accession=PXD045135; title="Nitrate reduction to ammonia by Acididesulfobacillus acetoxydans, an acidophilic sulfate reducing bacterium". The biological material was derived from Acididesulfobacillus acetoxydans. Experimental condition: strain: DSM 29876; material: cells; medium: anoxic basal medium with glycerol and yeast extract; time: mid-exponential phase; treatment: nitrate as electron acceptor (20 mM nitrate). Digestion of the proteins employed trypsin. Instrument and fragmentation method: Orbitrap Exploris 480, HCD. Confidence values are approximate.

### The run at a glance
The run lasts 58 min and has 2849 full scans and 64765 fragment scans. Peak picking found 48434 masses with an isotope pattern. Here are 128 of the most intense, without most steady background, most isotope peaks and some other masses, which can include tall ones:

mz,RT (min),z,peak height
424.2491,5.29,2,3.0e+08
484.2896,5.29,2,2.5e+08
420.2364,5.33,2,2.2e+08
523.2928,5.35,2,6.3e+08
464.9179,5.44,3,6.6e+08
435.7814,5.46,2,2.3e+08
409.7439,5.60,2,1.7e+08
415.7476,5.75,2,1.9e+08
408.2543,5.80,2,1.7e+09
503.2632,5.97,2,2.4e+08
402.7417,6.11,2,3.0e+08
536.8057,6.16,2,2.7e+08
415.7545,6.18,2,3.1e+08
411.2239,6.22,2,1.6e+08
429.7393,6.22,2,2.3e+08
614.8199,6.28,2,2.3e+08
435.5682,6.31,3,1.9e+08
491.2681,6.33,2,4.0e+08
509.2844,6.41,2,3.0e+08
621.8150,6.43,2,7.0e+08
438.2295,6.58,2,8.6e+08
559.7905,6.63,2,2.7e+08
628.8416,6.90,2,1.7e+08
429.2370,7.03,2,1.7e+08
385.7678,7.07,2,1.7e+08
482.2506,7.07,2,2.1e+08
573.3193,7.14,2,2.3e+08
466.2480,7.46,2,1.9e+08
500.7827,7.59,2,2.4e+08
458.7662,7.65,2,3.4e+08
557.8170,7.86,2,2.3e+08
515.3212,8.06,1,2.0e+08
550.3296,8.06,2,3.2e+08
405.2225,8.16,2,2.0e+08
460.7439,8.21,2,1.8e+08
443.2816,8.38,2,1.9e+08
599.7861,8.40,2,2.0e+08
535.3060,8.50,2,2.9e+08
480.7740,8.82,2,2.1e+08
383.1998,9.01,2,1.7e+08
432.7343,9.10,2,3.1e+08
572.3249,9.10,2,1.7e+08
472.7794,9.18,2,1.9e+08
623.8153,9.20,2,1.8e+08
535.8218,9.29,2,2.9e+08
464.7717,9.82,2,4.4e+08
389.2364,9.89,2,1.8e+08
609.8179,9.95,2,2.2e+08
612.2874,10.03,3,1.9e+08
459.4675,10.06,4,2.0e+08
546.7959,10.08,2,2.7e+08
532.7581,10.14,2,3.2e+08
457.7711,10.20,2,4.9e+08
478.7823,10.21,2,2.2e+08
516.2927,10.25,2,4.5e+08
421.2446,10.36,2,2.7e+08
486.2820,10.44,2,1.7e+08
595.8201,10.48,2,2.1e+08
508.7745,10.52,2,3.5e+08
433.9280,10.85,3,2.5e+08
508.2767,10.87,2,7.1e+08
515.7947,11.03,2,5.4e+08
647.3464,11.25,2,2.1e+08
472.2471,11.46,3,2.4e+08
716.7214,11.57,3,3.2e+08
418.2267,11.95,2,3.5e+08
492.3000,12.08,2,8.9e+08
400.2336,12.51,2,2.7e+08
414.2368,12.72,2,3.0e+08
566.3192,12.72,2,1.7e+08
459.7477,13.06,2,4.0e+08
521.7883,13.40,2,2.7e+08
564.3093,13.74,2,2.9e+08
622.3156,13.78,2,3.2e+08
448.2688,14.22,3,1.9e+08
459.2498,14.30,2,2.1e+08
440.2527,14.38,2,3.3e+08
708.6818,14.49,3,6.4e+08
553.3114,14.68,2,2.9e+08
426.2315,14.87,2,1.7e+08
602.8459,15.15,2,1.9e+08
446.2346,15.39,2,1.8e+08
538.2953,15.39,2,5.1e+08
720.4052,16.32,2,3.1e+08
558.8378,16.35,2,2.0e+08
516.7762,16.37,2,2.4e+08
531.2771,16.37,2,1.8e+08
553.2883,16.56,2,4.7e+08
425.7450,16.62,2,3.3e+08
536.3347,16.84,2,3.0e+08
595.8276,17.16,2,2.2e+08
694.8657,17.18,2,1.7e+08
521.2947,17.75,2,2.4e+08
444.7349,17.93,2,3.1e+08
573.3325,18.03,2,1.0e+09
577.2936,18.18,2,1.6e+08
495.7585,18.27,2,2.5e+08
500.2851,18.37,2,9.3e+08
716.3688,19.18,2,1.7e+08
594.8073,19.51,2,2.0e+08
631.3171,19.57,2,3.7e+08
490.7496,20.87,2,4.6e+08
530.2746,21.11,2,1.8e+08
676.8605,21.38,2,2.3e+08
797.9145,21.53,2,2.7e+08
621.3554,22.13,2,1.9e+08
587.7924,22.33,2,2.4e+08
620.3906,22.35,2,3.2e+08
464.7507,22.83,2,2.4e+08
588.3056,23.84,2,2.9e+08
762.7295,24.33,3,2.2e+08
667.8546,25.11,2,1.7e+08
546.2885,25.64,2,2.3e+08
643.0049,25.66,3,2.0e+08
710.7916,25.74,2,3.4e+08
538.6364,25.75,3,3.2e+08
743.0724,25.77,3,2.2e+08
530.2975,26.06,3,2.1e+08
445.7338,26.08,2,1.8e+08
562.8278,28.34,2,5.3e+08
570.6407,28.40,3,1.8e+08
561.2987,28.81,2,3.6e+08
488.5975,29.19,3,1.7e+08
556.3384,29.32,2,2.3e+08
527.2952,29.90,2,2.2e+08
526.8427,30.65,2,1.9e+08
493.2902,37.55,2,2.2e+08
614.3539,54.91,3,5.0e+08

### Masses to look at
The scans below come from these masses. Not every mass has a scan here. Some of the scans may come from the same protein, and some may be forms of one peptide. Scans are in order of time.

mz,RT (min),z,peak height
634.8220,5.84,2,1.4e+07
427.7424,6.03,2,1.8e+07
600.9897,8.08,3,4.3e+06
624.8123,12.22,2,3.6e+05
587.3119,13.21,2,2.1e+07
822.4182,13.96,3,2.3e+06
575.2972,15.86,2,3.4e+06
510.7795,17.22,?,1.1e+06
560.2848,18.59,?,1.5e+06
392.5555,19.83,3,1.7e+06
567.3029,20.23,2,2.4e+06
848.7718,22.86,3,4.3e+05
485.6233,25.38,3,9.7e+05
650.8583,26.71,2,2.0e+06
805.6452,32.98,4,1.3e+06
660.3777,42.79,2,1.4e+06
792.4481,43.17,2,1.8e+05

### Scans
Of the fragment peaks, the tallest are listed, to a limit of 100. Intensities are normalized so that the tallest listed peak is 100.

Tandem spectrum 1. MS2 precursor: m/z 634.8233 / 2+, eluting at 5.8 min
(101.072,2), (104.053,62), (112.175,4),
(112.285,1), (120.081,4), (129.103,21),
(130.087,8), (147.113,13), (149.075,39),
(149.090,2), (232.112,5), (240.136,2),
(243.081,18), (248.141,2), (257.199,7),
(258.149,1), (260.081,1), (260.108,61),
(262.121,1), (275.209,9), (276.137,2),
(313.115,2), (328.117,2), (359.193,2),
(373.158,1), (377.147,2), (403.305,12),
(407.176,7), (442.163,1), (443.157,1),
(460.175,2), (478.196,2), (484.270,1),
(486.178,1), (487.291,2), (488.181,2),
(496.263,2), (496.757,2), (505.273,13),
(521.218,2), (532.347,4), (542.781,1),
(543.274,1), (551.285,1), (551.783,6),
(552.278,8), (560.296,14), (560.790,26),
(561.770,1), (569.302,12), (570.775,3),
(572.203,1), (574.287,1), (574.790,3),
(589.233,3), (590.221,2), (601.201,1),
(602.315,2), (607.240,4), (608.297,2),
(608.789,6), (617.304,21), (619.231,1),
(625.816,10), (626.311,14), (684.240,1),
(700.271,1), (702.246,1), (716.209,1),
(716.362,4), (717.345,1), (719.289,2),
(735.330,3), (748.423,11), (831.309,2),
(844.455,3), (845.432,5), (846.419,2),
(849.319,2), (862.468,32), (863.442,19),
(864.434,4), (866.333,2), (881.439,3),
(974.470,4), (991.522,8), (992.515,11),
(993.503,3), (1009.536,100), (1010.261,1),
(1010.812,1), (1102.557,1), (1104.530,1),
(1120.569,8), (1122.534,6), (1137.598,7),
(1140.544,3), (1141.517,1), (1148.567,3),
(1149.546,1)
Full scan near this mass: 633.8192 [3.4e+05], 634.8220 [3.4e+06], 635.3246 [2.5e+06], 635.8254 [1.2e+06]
Ions assigned:
* 147.113 = y1 +K
* 275.209 = y2 +K
* 403.305 = y3 +K
* 532.347 = y4 +E
* 748.423 = y6 +DT
* 862.468 = y7 +N
* 1009.536 = y8 +F
* 505.273 = y8^2+
* 1137.598 = y9 +Q
* 569.302 = y9^2+
* 260.108 = b2 +MQ
* 407.176 = b3 +F
* 521.218 = b4 +N
* 866.333 = b7 +DTE
* 1122.534 = b9 +KK
* 561.770 = b9^2+
* 129.103 = y1-H2O
* 130.087 = y1-NH3
* 257.199 = y2-H2O
* 844.455 = y7-H2O
* 991.522 = y8-H2O
* 992.515 = y8-NH3
* 496.263 = y8-H2O^2+
* 496.757 = y8-NH3^2+
* 1120.569 = y9-NH3
* 560.296 = y9-H2O^2+
* 560.790 = y9-NH3^2+
* 243.081 = b2-NH3
* 719.289 = b6-H2O
* 849.319 = b7-NH3
* 1104.530 = b9-H2O
* 232.112 = a2
* 625.816 = prec-H2O^2+
* 626.311 = prec-NH3^2+
* 248.141 = internal QF-CO
* 262.121 = internal FN
* 276.137 = internal QF
* 359.193 = internal TEK
* 377.147 = internal FND
* 478.196 = internal FNDT
* 487.291 = internal TEKK
* 101.072 = Q immonium
* 104.053 = M immonium
* 120.081 = F immonium
Best candidate: MQFNDTEKKK [99%]

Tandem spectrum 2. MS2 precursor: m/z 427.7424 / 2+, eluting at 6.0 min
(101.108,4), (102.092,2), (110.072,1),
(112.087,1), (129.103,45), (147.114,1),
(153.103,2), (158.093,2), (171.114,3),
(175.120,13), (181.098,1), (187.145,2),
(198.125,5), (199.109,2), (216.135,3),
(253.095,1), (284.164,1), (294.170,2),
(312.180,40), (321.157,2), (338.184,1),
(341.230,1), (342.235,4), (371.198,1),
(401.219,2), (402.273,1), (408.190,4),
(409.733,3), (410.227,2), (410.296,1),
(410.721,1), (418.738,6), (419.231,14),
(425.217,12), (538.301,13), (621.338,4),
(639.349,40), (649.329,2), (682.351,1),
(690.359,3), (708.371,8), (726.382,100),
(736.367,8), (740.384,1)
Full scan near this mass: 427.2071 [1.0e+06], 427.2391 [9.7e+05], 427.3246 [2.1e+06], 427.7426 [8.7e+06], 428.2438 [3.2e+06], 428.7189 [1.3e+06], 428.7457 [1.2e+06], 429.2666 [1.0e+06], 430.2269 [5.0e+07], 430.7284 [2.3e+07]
Ions assigned:
* 175.120 = y1 +R
* 338.184 = y2 +Y
* 425.217 = y3 +S
* 538.301 = y4 +I
* 639.349 = y5 +T
* 726.382 = y6 +S
* 216.135 = b2 +KS
* 158.093 = y1-NH3
* 321.157 = y2-NH3
* 408.190 = y3-NH3
* 621.338 = y5-H2O
* 708.371 = y6-H2O
* 198.125 = b2-H2O
* 199.109 = b2-NH3
* 101.108 = a1
* 418.738 = prec-H2O^2+
* 419.231 = prec-NH3^2+
* 112.087 = R-NH3 immonium
Best candidate: KSTISYR [99%]

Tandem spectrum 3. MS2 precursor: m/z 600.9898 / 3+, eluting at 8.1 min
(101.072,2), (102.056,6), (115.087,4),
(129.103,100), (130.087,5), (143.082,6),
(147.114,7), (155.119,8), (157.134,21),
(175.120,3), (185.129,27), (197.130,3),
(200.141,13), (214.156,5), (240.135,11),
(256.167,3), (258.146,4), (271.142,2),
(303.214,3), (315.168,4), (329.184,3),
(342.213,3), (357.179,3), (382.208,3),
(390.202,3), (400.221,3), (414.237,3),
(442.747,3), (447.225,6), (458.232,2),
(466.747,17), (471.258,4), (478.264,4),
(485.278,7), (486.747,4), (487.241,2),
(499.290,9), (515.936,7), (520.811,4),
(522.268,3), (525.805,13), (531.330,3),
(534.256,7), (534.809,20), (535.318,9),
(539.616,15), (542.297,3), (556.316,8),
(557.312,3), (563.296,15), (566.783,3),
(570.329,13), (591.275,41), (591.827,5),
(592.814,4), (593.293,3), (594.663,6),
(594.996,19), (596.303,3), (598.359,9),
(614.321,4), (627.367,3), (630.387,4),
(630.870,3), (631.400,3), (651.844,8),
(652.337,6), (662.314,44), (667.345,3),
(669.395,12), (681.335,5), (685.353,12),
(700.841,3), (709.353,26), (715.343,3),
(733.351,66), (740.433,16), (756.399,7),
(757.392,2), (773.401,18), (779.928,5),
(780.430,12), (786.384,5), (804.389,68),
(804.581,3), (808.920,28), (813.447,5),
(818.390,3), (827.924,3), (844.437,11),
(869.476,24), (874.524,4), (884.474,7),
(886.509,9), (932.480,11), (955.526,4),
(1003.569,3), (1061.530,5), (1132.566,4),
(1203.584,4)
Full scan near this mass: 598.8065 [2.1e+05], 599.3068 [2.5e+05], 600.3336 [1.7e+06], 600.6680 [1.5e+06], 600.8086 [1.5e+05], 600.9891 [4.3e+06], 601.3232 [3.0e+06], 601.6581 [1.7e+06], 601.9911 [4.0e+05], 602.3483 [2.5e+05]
Ions assigned:
* 147.114 = y1 +K
* 390.202 = y4 +GGE
* 447.225 = y5 +G
* 534.256 = y6 +S
* 591.275 = y7 +G
* 662.314 = y8 +A
* 733.351 = y9 +A
* 804.389 = y10 +A
* 932.480 = y11 +K
* 466.747 = y11^2+
* 1061.530 = y12 +E
* 1132.566 = y13 +A
* 566.783 = y13^2+
* 651.844 = y15^2+ +VA
* 709.353 = y16^2+ +D
* 773.401 = y17^2+ +K
* 515.936 = y17^3+
* 808.920 = y18^2+ +A
* 539.616 = y18^3+
* 844.437 = y19^2+ +A
* 563.296 = y19^3+
* 185.129 = b2 +LA
* 256.167 = b3 +A
* 499.290 = b5 +KD
* 598.359 = b6 +V
* 669.395 = b7 +A
* 740.433 = b8 +A
* 869.476 = b9 +E
* 534.809 = b11^2+ +KA
* 570.329 = b12^2+ +A
* 827.924 = b19^2+
* 129.103 = y1-H2O
* 130.087 = y1-NH3
* 258.146 = y2-H2O
* 315.168 = y3-H2O
* 715.343 = y9-H2O
* 786.384 = y10-H2O
* 458.232 = y11-NH3^2+
* 522.268 = y12-H2O^2+
* 700.841 = y16-NH3^2+
* 525.805 = b11-H2O^2+
* 157.134 = a2
* 115.087 = internal AA-CO
* 143.082 = internal AA
* 200.141 = internal AK
* 271.142 = internal AAAG
* 329.184 = internal AEK
* 342.213 = internal KAAA
* 357.179 = internal DVAA
* 400.221 = internal AAEK
* 414.237 = internal AKDV
* 102.056 = E immonium
Best candidate: LAAKDVAAEKAAAGSGGGEK [99%]

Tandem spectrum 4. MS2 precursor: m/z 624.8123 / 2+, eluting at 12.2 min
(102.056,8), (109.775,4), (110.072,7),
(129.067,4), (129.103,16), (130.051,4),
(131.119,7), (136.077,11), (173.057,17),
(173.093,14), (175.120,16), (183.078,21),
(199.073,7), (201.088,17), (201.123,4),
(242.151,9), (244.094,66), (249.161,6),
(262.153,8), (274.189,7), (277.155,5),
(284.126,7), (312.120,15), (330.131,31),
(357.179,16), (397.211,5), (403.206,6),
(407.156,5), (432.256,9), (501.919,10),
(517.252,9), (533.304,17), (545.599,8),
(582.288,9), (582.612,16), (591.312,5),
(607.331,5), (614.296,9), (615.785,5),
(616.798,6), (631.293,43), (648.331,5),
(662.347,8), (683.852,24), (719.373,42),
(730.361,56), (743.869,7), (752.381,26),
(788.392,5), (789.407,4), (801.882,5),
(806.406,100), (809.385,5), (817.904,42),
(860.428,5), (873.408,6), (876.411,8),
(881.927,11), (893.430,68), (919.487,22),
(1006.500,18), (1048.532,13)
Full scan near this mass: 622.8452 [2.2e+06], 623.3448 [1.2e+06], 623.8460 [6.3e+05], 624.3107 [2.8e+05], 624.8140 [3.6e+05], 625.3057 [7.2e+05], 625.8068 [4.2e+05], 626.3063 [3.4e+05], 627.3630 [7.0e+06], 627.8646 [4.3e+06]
Ions assigned:
* 175.120 = y1 +R
* 262.153 = y2 +S
* 432.256 = y4 +GI
* 533.304 = y5 +T
* 662.347 = y6 +E
* 719.373 = y7 +G
* 806.406 = y8 +S
* 919.487 = y9 +I
* 1048.532 = y10 +E
* 201.088 = b2 +EA
* 330.131 = b3 +E
* 788.392 = y8-H2O
* 183.078 = b2-H2O
* 312.120 = b3-H2O
* 102.056 = a1
* 173.093 = a2
Best candidate: EAEISGETGISR [99%]
Likely co-fragmented peptide: DGALYVNNGNGR [z=2] - b2 173.057, b3 244.094, b4 357.179, y4 403.206, y5 517.252, y6 631.293, y7 730.361, y8 893.430

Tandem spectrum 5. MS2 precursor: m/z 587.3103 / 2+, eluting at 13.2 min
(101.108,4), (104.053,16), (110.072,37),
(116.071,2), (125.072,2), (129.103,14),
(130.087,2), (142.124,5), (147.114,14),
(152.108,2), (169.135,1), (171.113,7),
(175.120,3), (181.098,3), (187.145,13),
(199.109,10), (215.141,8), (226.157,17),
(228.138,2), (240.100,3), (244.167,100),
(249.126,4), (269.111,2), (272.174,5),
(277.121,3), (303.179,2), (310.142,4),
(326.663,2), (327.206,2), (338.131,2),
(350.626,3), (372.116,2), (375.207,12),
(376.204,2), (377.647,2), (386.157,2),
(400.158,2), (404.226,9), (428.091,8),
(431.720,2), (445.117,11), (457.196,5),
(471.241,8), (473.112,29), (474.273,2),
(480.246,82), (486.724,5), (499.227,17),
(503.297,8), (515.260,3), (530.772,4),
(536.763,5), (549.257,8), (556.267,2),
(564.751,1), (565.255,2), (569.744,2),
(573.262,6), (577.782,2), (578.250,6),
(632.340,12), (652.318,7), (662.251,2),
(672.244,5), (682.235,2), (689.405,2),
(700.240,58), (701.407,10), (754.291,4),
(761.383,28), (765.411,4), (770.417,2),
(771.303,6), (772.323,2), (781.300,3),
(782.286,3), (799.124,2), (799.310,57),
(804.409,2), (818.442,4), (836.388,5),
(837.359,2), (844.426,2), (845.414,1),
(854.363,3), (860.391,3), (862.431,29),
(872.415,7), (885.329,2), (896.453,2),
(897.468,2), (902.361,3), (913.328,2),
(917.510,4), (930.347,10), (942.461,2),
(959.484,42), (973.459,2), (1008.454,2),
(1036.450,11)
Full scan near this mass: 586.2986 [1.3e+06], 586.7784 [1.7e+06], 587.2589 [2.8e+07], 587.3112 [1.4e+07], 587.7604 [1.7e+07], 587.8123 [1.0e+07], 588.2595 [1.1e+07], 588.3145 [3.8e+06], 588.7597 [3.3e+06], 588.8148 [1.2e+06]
Ions assigned:
* 175.120 = y1 +R
* 303.179 = y3 +GA
* 404.226 = y4 +T
* 503.297 = y5 +V
* 632.340 = y6 +E
* 761.383 = y7 +E
* 862.431 = y8 +T
* 431.720 = y8^2+
* 959.484 = y9 +P
* 480.246 = y9^2+
* 530.772 = y10^2+ +T
* 215.141 = b2 +LT
* 844.426 = y8-H2O
* 942.461 = y9-NH3
* 471.241 = y9-H2O^2+
* 187.145 = a2
* 457.196 = internal PTEE
* 556.267 = internal PTEEV
Best candidate: LTPTEEVTGAR [99%]

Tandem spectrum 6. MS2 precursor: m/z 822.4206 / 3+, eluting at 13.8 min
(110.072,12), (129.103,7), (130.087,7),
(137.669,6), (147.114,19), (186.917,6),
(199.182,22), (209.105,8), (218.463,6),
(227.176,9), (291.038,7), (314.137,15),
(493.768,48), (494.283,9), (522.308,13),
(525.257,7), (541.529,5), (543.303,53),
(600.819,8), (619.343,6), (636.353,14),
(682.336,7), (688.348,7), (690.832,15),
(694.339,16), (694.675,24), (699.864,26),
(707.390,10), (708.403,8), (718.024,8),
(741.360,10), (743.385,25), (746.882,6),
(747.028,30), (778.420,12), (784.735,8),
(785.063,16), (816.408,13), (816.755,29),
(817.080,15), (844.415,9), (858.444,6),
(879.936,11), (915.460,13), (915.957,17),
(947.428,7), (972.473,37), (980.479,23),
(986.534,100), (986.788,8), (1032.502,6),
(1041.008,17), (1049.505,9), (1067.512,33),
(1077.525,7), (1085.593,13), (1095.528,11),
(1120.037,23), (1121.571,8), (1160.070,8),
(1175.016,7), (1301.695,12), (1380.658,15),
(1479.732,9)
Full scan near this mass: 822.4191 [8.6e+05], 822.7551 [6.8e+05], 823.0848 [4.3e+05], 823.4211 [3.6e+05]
Ions assigned:
* 147.114 = y1 +K
* 986.534 = y8
* 493.768 = y8^2+
* 1085.593 = y9 +V
* 543.303 = y9^2+
* 600.819 = y10^2+ +D
* 1301.695 = y11 +T
* 699.864 = y12^2+ +P
* 743.385 = y13^2+ +S
* 844.415 = y15^2+ +SD
* 879.936 = y16^2+ +A
* 915.460 = y17^2+ +A
* 972.473 = y18^2+ +N
* 1041.008 = y19^2+ +H
* 1120.037 = y21^2+ +SA
* 747.028 = y21^3+
* 227.176 = b2 +IL
* 522.308 = b5 +SAH
* 636.353 = b6 +N
* 707.390 = b7 +A
* 778.420 = b8 +A
* 980.479 = b10 +SD
* 1067.512 = b11 +S
* 1380.658 = b14 +PTD
* 690.832 = b14^2+
* 1479.732 = b15 +V
* 1160.070 = b22^2+
* 129.103 = y1-H2O
* 130.087 = y1-NH3
* 1032.502 = y19-NH3^2+
* 1049.505 = b11-H2O
* 525.257 = b11-H2O^2+
* 199.182 = a2
* 816.408 = prec-H2O^3+
* 816.755 = prec-NH3^3+
* 209.105 = internal AH
* 314.137 = internal PTD
* 110.072 = H immonium
* 915.957 = y17^2+ 13C
Best candidate: ILSAHNAASDSPTDVPNERETLK [99%]

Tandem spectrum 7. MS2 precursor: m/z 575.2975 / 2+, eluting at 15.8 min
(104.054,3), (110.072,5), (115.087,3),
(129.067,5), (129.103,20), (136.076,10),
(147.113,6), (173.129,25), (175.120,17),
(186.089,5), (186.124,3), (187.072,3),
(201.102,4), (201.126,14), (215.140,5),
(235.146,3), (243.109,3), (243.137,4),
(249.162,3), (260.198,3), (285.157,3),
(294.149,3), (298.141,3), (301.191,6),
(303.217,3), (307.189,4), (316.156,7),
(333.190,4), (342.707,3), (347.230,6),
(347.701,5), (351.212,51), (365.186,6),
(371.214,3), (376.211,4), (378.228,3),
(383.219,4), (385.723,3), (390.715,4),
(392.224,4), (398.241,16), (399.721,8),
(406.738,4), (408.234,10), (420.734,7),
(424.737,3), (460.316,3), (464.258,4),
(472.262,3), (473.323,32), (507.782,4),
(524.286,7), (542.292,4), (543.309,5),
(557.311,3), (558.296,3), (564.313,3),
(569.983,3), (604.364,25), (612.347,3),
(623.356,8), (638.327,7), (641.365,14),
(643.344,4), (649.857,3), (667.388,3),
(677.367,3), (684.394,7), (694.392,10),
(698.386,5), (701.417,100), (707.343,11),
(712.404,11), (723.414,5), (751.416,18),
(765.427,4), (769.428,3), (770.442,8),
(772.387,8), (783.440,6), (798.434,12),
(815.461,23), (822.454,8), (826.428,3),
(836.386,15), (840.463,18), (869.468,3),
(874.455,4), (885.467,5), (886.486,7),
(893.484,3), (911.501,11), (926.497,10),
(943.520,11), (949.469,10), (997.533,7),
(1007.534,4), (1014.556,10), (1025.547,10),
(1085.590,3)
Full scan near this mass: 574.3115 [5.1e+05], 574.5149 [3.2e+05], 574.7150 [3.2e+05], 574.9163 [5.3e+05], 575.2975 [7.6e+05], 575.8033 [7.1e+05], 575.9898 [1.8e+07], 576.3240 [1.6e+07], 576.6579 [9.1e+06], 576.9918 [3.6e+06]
Ions assigned:
* 147.113 = y1 +K
* 294.149 = y2 +M(ox)
* 365.186 = y3 +A
* 464.258 = y4 +V
* 707.343 = y6 +NE
* 836.386 = y7 +E
* 949.469 = y8 +I
* 201.126 = b2 +SL
* 129.103 = y1-H2O
* 301.191 = y3-CH4SO
* 643.344 = y6-CH4SO
* 772.387 = y7-CH4SO
* 885.467 = y8-CH4SO
* 173.129 = a2
* 104.054 = M immonium
Best candidate: SLIENEVAM(ox)K [90%]

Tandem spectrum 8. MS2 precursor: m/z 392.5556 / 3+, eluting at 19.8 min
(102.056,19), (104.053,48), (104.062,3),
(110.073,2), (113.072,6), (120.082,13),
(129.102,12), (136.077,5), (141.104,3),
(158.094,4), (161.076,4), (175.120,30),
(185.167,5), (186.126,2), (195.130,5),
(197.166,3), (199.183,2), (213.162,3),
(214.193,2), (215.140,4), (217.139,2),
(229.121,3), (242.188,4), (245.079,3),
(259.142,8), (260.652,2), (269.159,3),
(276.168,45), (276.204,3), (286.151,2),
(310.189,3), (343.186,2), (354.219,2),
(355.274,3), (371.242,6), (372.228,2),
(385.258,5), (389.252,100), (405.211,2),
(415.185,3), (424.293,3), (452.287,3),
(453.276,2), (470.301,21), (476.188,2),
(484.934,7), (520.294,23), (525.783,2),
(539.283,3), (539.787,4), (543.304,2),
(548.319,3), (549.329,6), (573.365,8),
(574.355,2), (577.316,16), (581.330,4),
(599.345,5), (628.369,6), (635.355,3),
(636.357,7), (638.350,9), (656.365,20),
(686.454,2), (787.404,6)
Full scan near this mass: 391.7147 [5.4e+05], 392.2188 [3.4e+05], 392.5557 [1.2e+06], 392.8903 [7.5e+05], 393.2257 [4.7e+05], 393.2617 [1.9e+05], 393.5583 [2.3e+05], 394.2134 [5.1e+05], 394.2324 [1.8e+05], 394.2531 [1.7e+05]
Ions assigned:
* 175.120 = y1 +R
* 276.168 = y2 +T
* 389.252 = y3 +L
* 195.130 = y3^2+
* 520.294 = y4 +M
* 260.652 = y4^2+
* 577.316 = y5 +G
* 242.188 = b2 +KL
* 355.274 = b3 +L
* 470.301 = b4 +D
* 599.345 = b5 +E
* 656.365 = b6 +G
* 787.404 = b7 +M
* 158.094 = y1-NH3
* 259.142 = y2-NH3
* 371.242 = y3-H2O
* 372.228 = y3-NH3
* 186.126 = y3-H2O^2+
* 452.287 = b4-H2O
* 453.276 = b4-NH3
* 581.330 = b5-H2O
* 638.350 = b6-H2O
* 214.193 = a2
* 628.369 = a6
* 215.140 = internal LT
* 229.121 = internal LD
* 245.079 = internal DE
* 415.185 = internal LDEG
* 102.056 = E immonium
* 104.053 = M immonium
Best candidate: KLLDEGMLTR [99%]

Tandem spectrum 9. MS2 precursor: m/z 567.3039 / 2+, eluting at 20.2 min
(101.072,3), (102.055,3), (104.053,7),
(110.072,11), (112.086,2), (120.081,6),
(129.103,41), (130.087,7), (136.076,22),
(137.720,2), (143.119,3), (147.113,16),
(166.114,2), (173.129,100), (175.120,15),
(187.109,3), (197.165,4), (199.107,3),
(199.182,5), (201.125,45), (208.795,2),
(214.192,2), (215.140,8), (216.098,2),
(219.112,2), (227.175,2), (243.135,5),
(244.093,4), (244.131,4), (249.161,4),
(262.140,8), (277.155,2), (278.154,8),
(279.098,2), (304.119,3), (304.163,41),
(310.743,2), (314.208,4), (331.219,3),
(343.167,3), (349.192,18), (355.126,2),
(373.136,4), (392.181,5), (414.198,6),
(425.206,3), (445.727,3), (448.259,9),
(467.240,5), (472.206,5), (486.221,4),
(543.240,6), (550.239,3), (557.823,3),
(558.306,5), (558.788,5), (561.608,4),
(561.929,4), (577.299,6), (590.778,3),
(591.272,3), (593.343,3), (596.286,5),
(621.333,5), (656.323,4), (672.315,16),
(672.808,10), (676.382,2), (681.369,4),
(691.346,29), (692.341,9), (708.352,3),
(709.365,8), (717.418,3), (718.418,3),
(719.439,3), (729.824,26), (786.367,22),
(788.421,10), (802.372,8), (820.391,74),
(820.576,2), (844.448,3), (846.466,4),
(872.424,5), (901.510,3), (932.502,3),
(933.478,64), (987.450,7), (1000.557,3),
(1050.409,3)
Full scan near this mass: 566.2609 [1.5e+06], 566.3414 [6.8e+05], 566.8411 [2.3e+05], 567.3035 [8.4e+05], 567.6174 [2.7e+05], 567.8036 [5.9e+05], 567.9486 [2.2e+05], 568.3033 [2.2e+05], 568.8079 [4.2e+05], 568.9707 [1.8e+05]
Compared with scan 7, this peptide measures about 15.99 Da lighter. The peaks in common include scan 7's b2 and y1. Moved by the same mass: scan 7's y2 to 278.154, y3 to 349.192, y4 to 448.259, y6 to 691.346, y7 to 820.391.
Ions assigned:
* 147.113 = y1 +K
* 278.154 = y2 +M
* 349.192 = y3 +A
* 448.259 = y4 +V
* 577.299 = y5 +E
* 691.346 = y6 +N
* 820.391 = y7 +E
* 933.478 = y8 +I
* 467.240 = y8^2+
* 201.125 = b2 +SL
* 314.208 = b3 +I
* 129.103 = y1-H2O
* 130.087 = y1-NH3
* 802.372 = y7-H2O
* 173.129 = a2
* 558.788 = prec-NH3^2+
* 199.182 = internal LI-CO
* 215.140 = internal IE-CO
* 216.098 = internal EN-CO
* 227.175 = internal LI
* 243.135 = internal IE
* 244.093 = internal EN
* 355.126 = internal ENE-H2O
* 373.136 = internal ENE
* 414.198 = internal NEVA
* 472.206 = internal ENEV
* 486.221 = internal IENE
* 102.055 = E immonium
* 104.053 = M immonium
Best candidate: SLIENEVAMK [99%]

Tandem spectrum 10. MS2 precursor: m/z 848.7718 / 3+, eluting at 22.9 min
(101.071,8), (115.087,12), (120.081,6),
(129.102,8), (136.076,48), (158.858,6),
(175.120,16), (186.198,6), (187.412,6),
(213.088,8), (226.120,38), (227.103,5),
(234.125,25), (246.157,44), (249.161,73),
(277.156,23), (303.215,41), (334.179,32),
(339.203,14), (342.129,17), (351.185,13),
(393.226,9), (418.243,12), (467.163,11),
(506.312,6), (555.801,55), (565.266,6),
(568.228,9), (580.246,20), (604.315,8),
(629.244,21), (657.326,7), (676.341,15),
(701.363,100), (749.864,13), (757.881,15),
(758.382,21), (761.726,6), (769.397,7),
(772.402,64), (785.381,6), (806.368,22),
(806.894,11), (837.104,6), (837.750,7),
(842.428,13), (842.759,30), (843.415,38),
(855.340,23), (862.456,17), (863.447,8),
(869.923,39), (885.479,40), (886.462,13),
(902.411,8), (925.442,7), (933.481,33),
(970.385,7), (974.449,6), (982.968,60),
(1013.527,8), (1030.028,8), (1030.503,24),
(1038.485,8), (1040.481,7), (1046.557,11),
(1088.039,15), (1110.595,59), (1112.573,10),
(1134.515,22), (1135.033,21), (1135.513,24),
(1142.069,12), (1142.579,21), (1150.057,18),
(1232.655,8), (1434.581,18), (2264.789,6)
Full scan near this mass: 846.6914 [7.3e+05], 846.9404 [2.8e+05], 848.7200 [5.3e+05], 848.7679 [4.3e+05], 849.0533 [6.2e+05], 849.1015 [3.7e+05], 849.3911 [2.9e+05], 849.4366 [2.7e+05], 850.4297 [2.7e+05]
Ions assigned:
* 175.120 = y1 +R
* 246.157 = y2 +A
* 676.341 = y6
* 862.456 = y8 +SV
* 933.481 = y9 +A
* 1046.557 = y10 +I
* 757.881 = y15^2+
* 1142.069 = y22^2+
* 761.726 = y22^3+
* 902.411 = b8
* 1030.503 = b9 +K
* 657.326 = b12^2+ +PGE
* 749.864 = b14^2+ +GQ
* 1150.057 = b22^2+
* 758.382 = y7-NH3
* 234.125 = a2
* 842.759 = prec-H2O^3+
* 101.071 = Q immonium
* 120.081 = F immonium
* 1142.579 = y22^2+ 13C
Best candidate: NFPNREGSKPGEGQIASVALMDAR [90%]
Likely co-fragmented peptide: LYGMDPEPDETGEPQIAPADDKR [z=3] - b2 277.156, y2 303.215, b3 334.179, y3 418.243, b5 580.246, y8 885.479, y10 1110.595

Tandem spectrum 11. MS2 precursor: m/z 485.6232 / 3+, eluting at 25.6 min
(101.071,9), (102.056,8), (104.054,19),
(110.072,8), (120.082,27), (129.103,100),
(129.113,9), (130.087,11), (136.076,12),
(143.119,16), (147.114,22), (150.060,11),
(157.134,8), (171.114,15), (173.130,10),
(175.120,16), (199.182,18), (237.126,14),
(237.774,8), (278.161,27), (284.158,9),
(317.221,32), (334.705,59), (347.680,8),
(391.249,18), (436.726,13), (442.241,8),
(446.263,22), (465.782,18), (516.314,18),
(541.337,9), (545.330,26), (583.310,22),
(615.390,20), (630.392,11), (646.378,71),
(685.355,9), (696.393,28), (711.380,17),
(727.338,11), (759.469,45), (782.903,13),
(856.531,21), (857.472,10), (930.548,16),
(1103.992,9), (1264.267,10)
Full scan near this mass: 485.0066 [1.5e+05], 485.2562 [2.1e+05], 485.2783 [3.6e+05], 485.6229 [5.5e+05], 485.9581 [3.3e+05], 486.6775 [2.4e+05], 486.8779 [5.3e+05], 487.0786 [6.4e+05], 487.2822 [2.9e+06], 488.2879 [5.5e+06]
Ions assigned:
* 147.114 = y1 +K
* 317.221 = y3 +GL
* 446.263 = y4 +E
* 545.330 = y5 +V
* 646.378 = y6 +T
* 759.469 = y7 +L
* 583.310 = b5
* 696.393 = b6 +I
* 129.103 = y1-H2O
* 130.087 = y1-NH3
* 102.056 = E immonium
Best candidate: PEKEVILTVEGLK [99%]

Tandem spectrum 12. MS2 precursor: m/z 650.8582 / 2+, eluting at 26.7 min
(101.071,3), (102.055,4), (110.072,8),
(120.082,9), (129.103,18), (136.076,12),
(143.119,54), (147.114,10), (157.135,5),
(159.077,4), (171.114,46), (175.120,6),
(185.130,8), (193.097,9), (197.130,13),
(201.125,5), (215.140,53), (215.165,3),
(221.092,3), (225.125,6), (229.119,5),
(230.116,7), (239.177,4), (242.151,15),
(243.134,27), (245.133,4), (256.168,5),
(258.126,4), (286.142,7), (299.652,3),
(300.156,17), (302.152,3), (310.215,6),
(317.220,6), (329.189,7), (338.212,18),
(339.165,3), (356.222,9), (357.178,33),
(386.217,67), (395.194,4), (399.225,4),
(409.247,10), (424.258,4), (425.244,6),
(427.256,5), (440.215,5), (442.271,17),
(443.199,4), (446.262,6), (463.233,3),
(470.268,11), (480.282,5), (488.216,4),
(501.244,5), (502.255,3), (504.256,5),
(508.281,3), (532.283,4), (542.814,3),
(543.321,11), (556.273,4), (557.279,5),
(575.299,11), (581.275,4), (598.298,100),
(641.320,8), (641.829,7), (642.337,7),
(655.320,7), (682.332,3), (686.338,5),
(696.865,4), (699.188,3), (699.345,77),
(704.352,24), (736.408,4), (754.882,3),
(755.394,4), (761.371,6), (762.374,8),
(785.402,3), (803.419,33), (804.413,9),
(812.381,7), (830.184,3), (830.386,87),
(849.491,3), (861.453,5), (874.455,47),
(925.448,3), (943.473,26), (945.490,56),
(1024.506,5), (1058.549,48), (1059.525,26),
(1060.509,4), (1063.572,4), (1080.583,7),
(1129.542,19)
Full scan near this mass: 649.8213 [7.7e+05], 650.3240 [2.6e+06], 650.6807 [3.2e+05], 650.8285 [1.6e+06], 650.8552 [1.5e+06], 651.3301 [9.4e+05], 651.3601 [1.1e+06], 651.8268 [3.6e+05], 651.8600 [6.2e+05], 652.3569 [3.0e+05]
Ions assigned:
* 147.114 = y1 +K
* 317.220 = y3 +GL
* 446.262 = y4 +E
* 575.299 = y5 +E
* 704.352 = y6 +E
* 803.419 = y7 +V
* 874.455 = y8 +A
* 945.490 = y9 +A
* 243.134 = b2 +EI
* 356.222 = b3 +L
* 427.256 = b4 +A
* 129.103 = y1-H2O
* 686.338 = y6-H2O
* 785.402 = y7-H2O
* 225.125 = b2-H2O
* 338.212 = b3-H2O
* 409.247 = b4-H2O
* 480.282 = b5-H2O
* 102.055 = a1
* 215.140 = a2
* 642.337 = prec-NH3^2+
* 256.168 = internal LAA
* 300.156 = internal AVE
Best candidate: EILAAVEEEGLK [99%]
Likely co-fragmented peptide: GLADLMTPDGPGR [z=2] - b2 171.114, y1 175.120, b3 242.151, b4 357.178, y4 386.217, y5 501.244, y6 598.298, y7 699.345, y8 830.386, y9 943.473, y11 1129.542

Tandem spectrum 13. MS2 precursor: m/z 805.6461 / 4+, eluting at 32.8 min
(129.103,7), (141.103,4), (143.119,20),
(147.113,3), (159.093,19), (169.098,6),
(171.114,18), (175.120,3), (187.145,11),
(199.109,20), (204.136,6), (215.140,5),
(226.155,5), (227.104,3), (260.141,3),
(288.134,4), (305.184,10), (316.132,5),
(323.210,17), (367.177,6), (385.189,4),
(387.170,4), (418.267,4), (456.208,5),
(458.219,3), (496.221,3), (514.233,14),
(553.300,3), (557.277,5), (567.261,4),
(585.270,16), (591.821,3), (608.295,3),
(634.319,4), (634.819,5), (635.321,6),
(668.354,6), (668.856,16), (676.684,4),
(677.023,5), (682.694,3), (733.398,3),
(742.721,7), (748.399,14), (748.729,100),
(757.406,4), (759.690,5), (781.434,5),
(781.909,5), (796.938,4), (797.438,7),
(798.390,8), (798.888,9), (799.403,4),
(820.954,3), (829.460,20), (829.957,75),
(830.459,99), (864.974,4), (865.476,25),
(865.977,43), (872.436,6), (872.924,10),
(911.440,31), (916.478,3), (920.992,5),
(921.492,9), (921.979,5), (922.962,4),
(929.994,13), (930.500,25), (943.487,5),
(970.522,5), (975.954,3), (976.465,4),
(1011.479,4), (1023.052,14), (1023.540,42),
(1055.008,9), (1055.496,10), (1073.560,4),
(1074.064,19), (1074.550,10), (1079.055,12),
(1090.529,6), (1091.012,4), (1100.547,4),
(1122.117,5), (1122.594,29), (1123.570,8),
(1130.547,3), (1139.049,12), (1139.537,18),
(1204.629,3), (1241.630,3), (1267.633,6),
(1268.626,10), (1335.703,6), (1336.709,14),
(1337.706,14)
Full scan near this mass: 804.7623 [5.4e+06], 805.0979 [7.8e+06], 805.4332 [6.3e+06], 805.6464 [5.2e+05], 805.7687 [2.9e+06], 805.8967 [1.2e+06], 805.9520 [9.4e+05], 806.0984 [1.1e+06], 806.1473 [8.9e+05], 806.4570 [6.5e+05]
Ions assigned:
* 175.120 = y1 +R
* 798.390 = y12^2+
* 911.440 = y14^2+ +PE
* 975.954 = y15^2+ +E
* 1011.479 = y16^2+ +A
* 1055.008 = y17^2+ +S
* 1090.529 = y18^2+ +A
* 1139.049 = y19^2+ +P
* 759.690 = y19^3+
* 215.140 = b2 +LT
* 757.406 = b8
* 943.487 = b9 +W
* 1130.547 = y19-NH3^2+
* 668.354 = b7-H2O
* 187.145 = a2
* 159.093 = W immonium
* 798.888 = y12^2+ 13C
Best candidate: LTSAAELAWPASAEPEPYEFDREIYAHR [90%]

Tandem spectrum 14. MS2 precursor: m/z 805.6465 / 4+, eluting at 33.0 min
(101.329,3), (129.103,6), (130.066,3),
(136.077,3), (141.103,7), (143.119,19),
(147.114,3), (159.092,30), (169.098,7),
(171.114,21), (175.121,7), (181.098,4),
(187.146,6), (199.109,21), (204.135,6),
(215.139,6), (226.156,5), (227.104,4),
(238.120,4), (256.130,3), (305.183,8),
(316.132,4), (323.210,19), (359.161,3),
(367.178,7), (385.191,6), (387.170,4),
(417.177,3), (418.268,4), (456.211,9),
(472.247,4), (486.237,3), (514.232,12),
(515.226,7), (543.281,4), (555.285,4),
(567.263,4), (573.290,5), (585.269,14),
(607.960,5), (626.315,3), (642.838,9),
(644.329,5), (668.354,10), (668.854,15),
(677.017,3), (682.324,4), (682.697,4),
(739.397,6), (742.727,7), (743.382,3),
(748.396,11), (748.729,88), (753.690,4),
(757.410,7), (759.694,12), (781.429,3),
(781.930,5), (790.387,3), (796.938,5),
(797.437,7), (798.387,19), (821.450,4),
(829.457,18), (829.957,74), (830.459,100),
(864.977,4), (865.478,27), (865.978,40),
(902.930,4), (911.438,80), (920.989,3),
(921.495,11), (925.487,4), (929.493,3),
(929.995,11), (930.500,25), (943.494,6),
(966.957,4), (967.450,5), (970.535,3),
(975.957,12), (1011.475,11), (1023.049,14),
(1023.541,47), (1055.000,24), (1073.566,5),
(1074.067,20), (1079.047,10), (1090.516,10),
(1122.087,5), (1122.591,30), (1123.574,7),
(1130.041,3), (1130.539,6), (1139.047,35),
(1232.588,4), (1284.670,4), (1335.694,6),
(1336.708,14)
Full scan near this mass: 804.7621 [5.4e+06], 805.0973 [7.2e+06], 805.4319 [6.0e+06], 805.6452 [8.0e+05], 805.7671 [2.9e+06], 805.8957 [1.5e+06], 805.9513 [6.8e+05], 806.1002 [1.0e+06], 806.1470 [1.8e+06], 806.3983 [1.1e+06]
Same precursor as scan 13 and at about the same time. The peaks in common include that scan's y12^2+, y14^2+, y15^2+, y16^2+, y17^2+, y18^2+, y19^2+ and y19^3+.
Ions assigned:
* 175.121 = y1 +R
* 798.387 = y12^2+
* 911.438 = y14^2+ +PE
* 607.960 = y14^3+
* 975.957 = y15^2+ +E
* 1011.475 = y16^2+ +A
* 1055.000 = y17^2+ +S
* 1090.516 = y18^2+ +A
* 1139.047 = y19^2+ +P
* 759.694 = y19^3+
* 215.139 = b2 +LT
* 573.290 = b6
* 757.410 = b8 +LA
* 943.494 = b9 +W
* 902.930 = y14-NH3^2+
* 966.957 = y15-H2O^2+
* 967.450 = y15-NH3^2+
* 1130.041 = y19-H2O^2+
* 555.285 = b6-H2O
* 739.397 = b8-H2O
* 925.487 = b9-H2O
* 187.146 = a2
* 238.120 = internal PAS-H2O
* 256.130 = internal PAS
* 359.161 = internal SAAE
* 456.211 = internal PASAE
* 136.077 = Y immonium
* 159.092 = W immonium
* 1130.539 = y19-H2O^2+ 13C
Best candidate: LTSAAELAWPASAEPEPYEFDREIYAHR [90%]

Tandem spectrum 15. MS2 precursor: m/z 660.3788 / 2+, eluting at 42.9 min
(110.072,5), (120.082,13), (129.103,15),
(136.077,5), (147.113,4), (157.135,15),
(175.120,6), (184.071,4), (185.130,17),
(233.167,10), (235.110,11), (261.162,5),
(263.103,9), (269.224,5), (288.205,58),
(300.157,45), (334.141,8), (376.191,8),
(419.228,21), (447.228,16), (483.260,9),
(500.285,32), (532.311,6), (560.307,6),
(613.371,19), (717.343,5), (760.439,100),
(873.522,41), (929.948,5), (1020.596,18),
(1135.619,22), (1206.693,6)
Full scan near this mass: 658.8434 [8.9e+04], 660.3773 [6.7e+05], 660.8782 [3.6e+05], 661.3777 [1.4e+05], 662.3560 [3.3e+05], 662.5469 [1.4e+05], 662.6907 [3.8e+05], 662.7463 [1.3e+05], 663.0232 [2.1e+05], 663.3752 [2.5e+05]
Ions assigned:
* 175.120 = y1 +R
* 288.205 = y2 +I
* 500.285 = y4 +PD
* 613.371 = y5 +I
* 760.439 = y6 +F
* 873.522 = y7 +I
* 1020.596 = y8 +F
* 1135.619 = y9 +D
* 185.130 = b2 +LA
* 300.157 = b3 +D
* 447.228 = b4 +F
* 560.307 = b5 +I
* 483.260 = y4-NH3
* 157.135 = a2
* 419.228 = a4
* 233.167 = internal FI-CO
* 235.110 = internal DF-CO
* 261.162 = internal FI
* 263.103 = internal DF
* 334.141 = internal ADF
* 376.191 = internal DFI
* 120.082 = F immonium
Best candidate: LADFIFIPDIR [99%]

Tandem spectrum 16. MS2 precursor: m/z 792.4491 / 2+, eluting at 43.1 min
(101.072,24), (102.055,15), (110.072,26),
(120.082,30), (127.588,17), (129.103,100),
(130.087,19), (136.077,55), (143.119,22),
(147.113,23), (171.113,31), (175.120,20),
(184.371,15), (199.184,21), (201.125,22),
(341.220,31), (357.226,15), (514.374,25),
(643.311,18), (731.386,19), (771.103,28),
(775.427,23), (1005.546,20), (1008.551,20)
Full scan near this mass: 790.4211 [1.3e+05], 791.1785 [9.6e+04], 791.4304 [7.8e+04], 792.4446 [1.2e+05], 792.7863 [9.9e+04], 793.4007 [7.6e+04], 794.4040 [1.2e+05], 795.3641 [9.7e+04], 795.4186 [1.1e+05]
Ions assigned: no ion series assigned
Best candidate: no confident match

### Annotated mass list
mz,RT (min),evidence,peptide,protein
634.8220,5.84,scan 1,MQFNDTEKKK,Uncharacterized protein (A0A8S0XXK7)
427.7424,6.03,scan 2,KSTISYR,3-isopropylmalate dehydratase (A0A8S0XX40)
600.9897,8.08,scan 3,LAAKDVAAEKAAAGSGGGEK,3-isopropylmalate dehydratase (A0A8S0XX40)
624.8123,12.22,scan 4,EAEISGETGISR,3-isopropylmalate dehydratase (A0A8S0XX40)
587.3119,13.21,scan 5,LTPTEEVTGAR,3-isopropylmalate dehydratase (A0A8S0XX40)
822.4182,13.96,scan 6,ILSAHNAASDSPTDVPNERETLK,3-isopropylmalate dehydratase (A0A8S0XX40)
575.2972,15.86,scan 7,SLIENEVAM(ox)K,Uncharacterized protein (A0A8S0XXK7)
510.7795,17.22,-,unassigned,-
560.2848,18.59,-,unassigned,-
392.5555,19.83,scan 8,KLLDEGMLTR,Uncharacterized protein (A0A8S0XXK7)
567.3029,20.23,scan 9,SLIENEVAMK,Uncharacterized protein (A0A8S0XXK7)
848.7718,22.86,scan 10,NFPNREGSKPGEGQIASVALMDAR,3-isopropylmalate dehydratase (A0A8S0XX40)
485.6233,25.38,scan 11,PEKEVILTVEGLK,greA
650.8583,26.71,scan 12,EILAAVEEEGLK,3-isopropylmalate dehydratase (A0A8S0XX40)
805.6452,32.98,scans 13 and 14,LTSAAELAWPASAEPEPYEFDREIYAHR,3-isopropylmalate dehydratase (A0A8S0XX40)
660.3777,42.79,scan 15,LADFIFIPDIR,3-isopropylmalate dehydratase (A0A8S0XX40)
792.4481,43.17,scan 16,unassigned,-

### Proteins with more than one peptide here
- Scans 1, 7, 8 and 9: 3 peptides of Uncharacterized protein (DEACI_2496, A0A8S0XXK7). These scans cover residues 1-29 of its 69 residues.
- Scans 2, 3, 4, 5, 6, 10, 12, 13, 14 and 15: 9 peptides of 3-isopropylmalate dehydratase (DEACI_0558, A0A8S0XX40). These scans cover residues 62-91, 356-367, 481-504, 516-543, 648-658, 691-710, 740-751 and 850-860 of its 910 residues.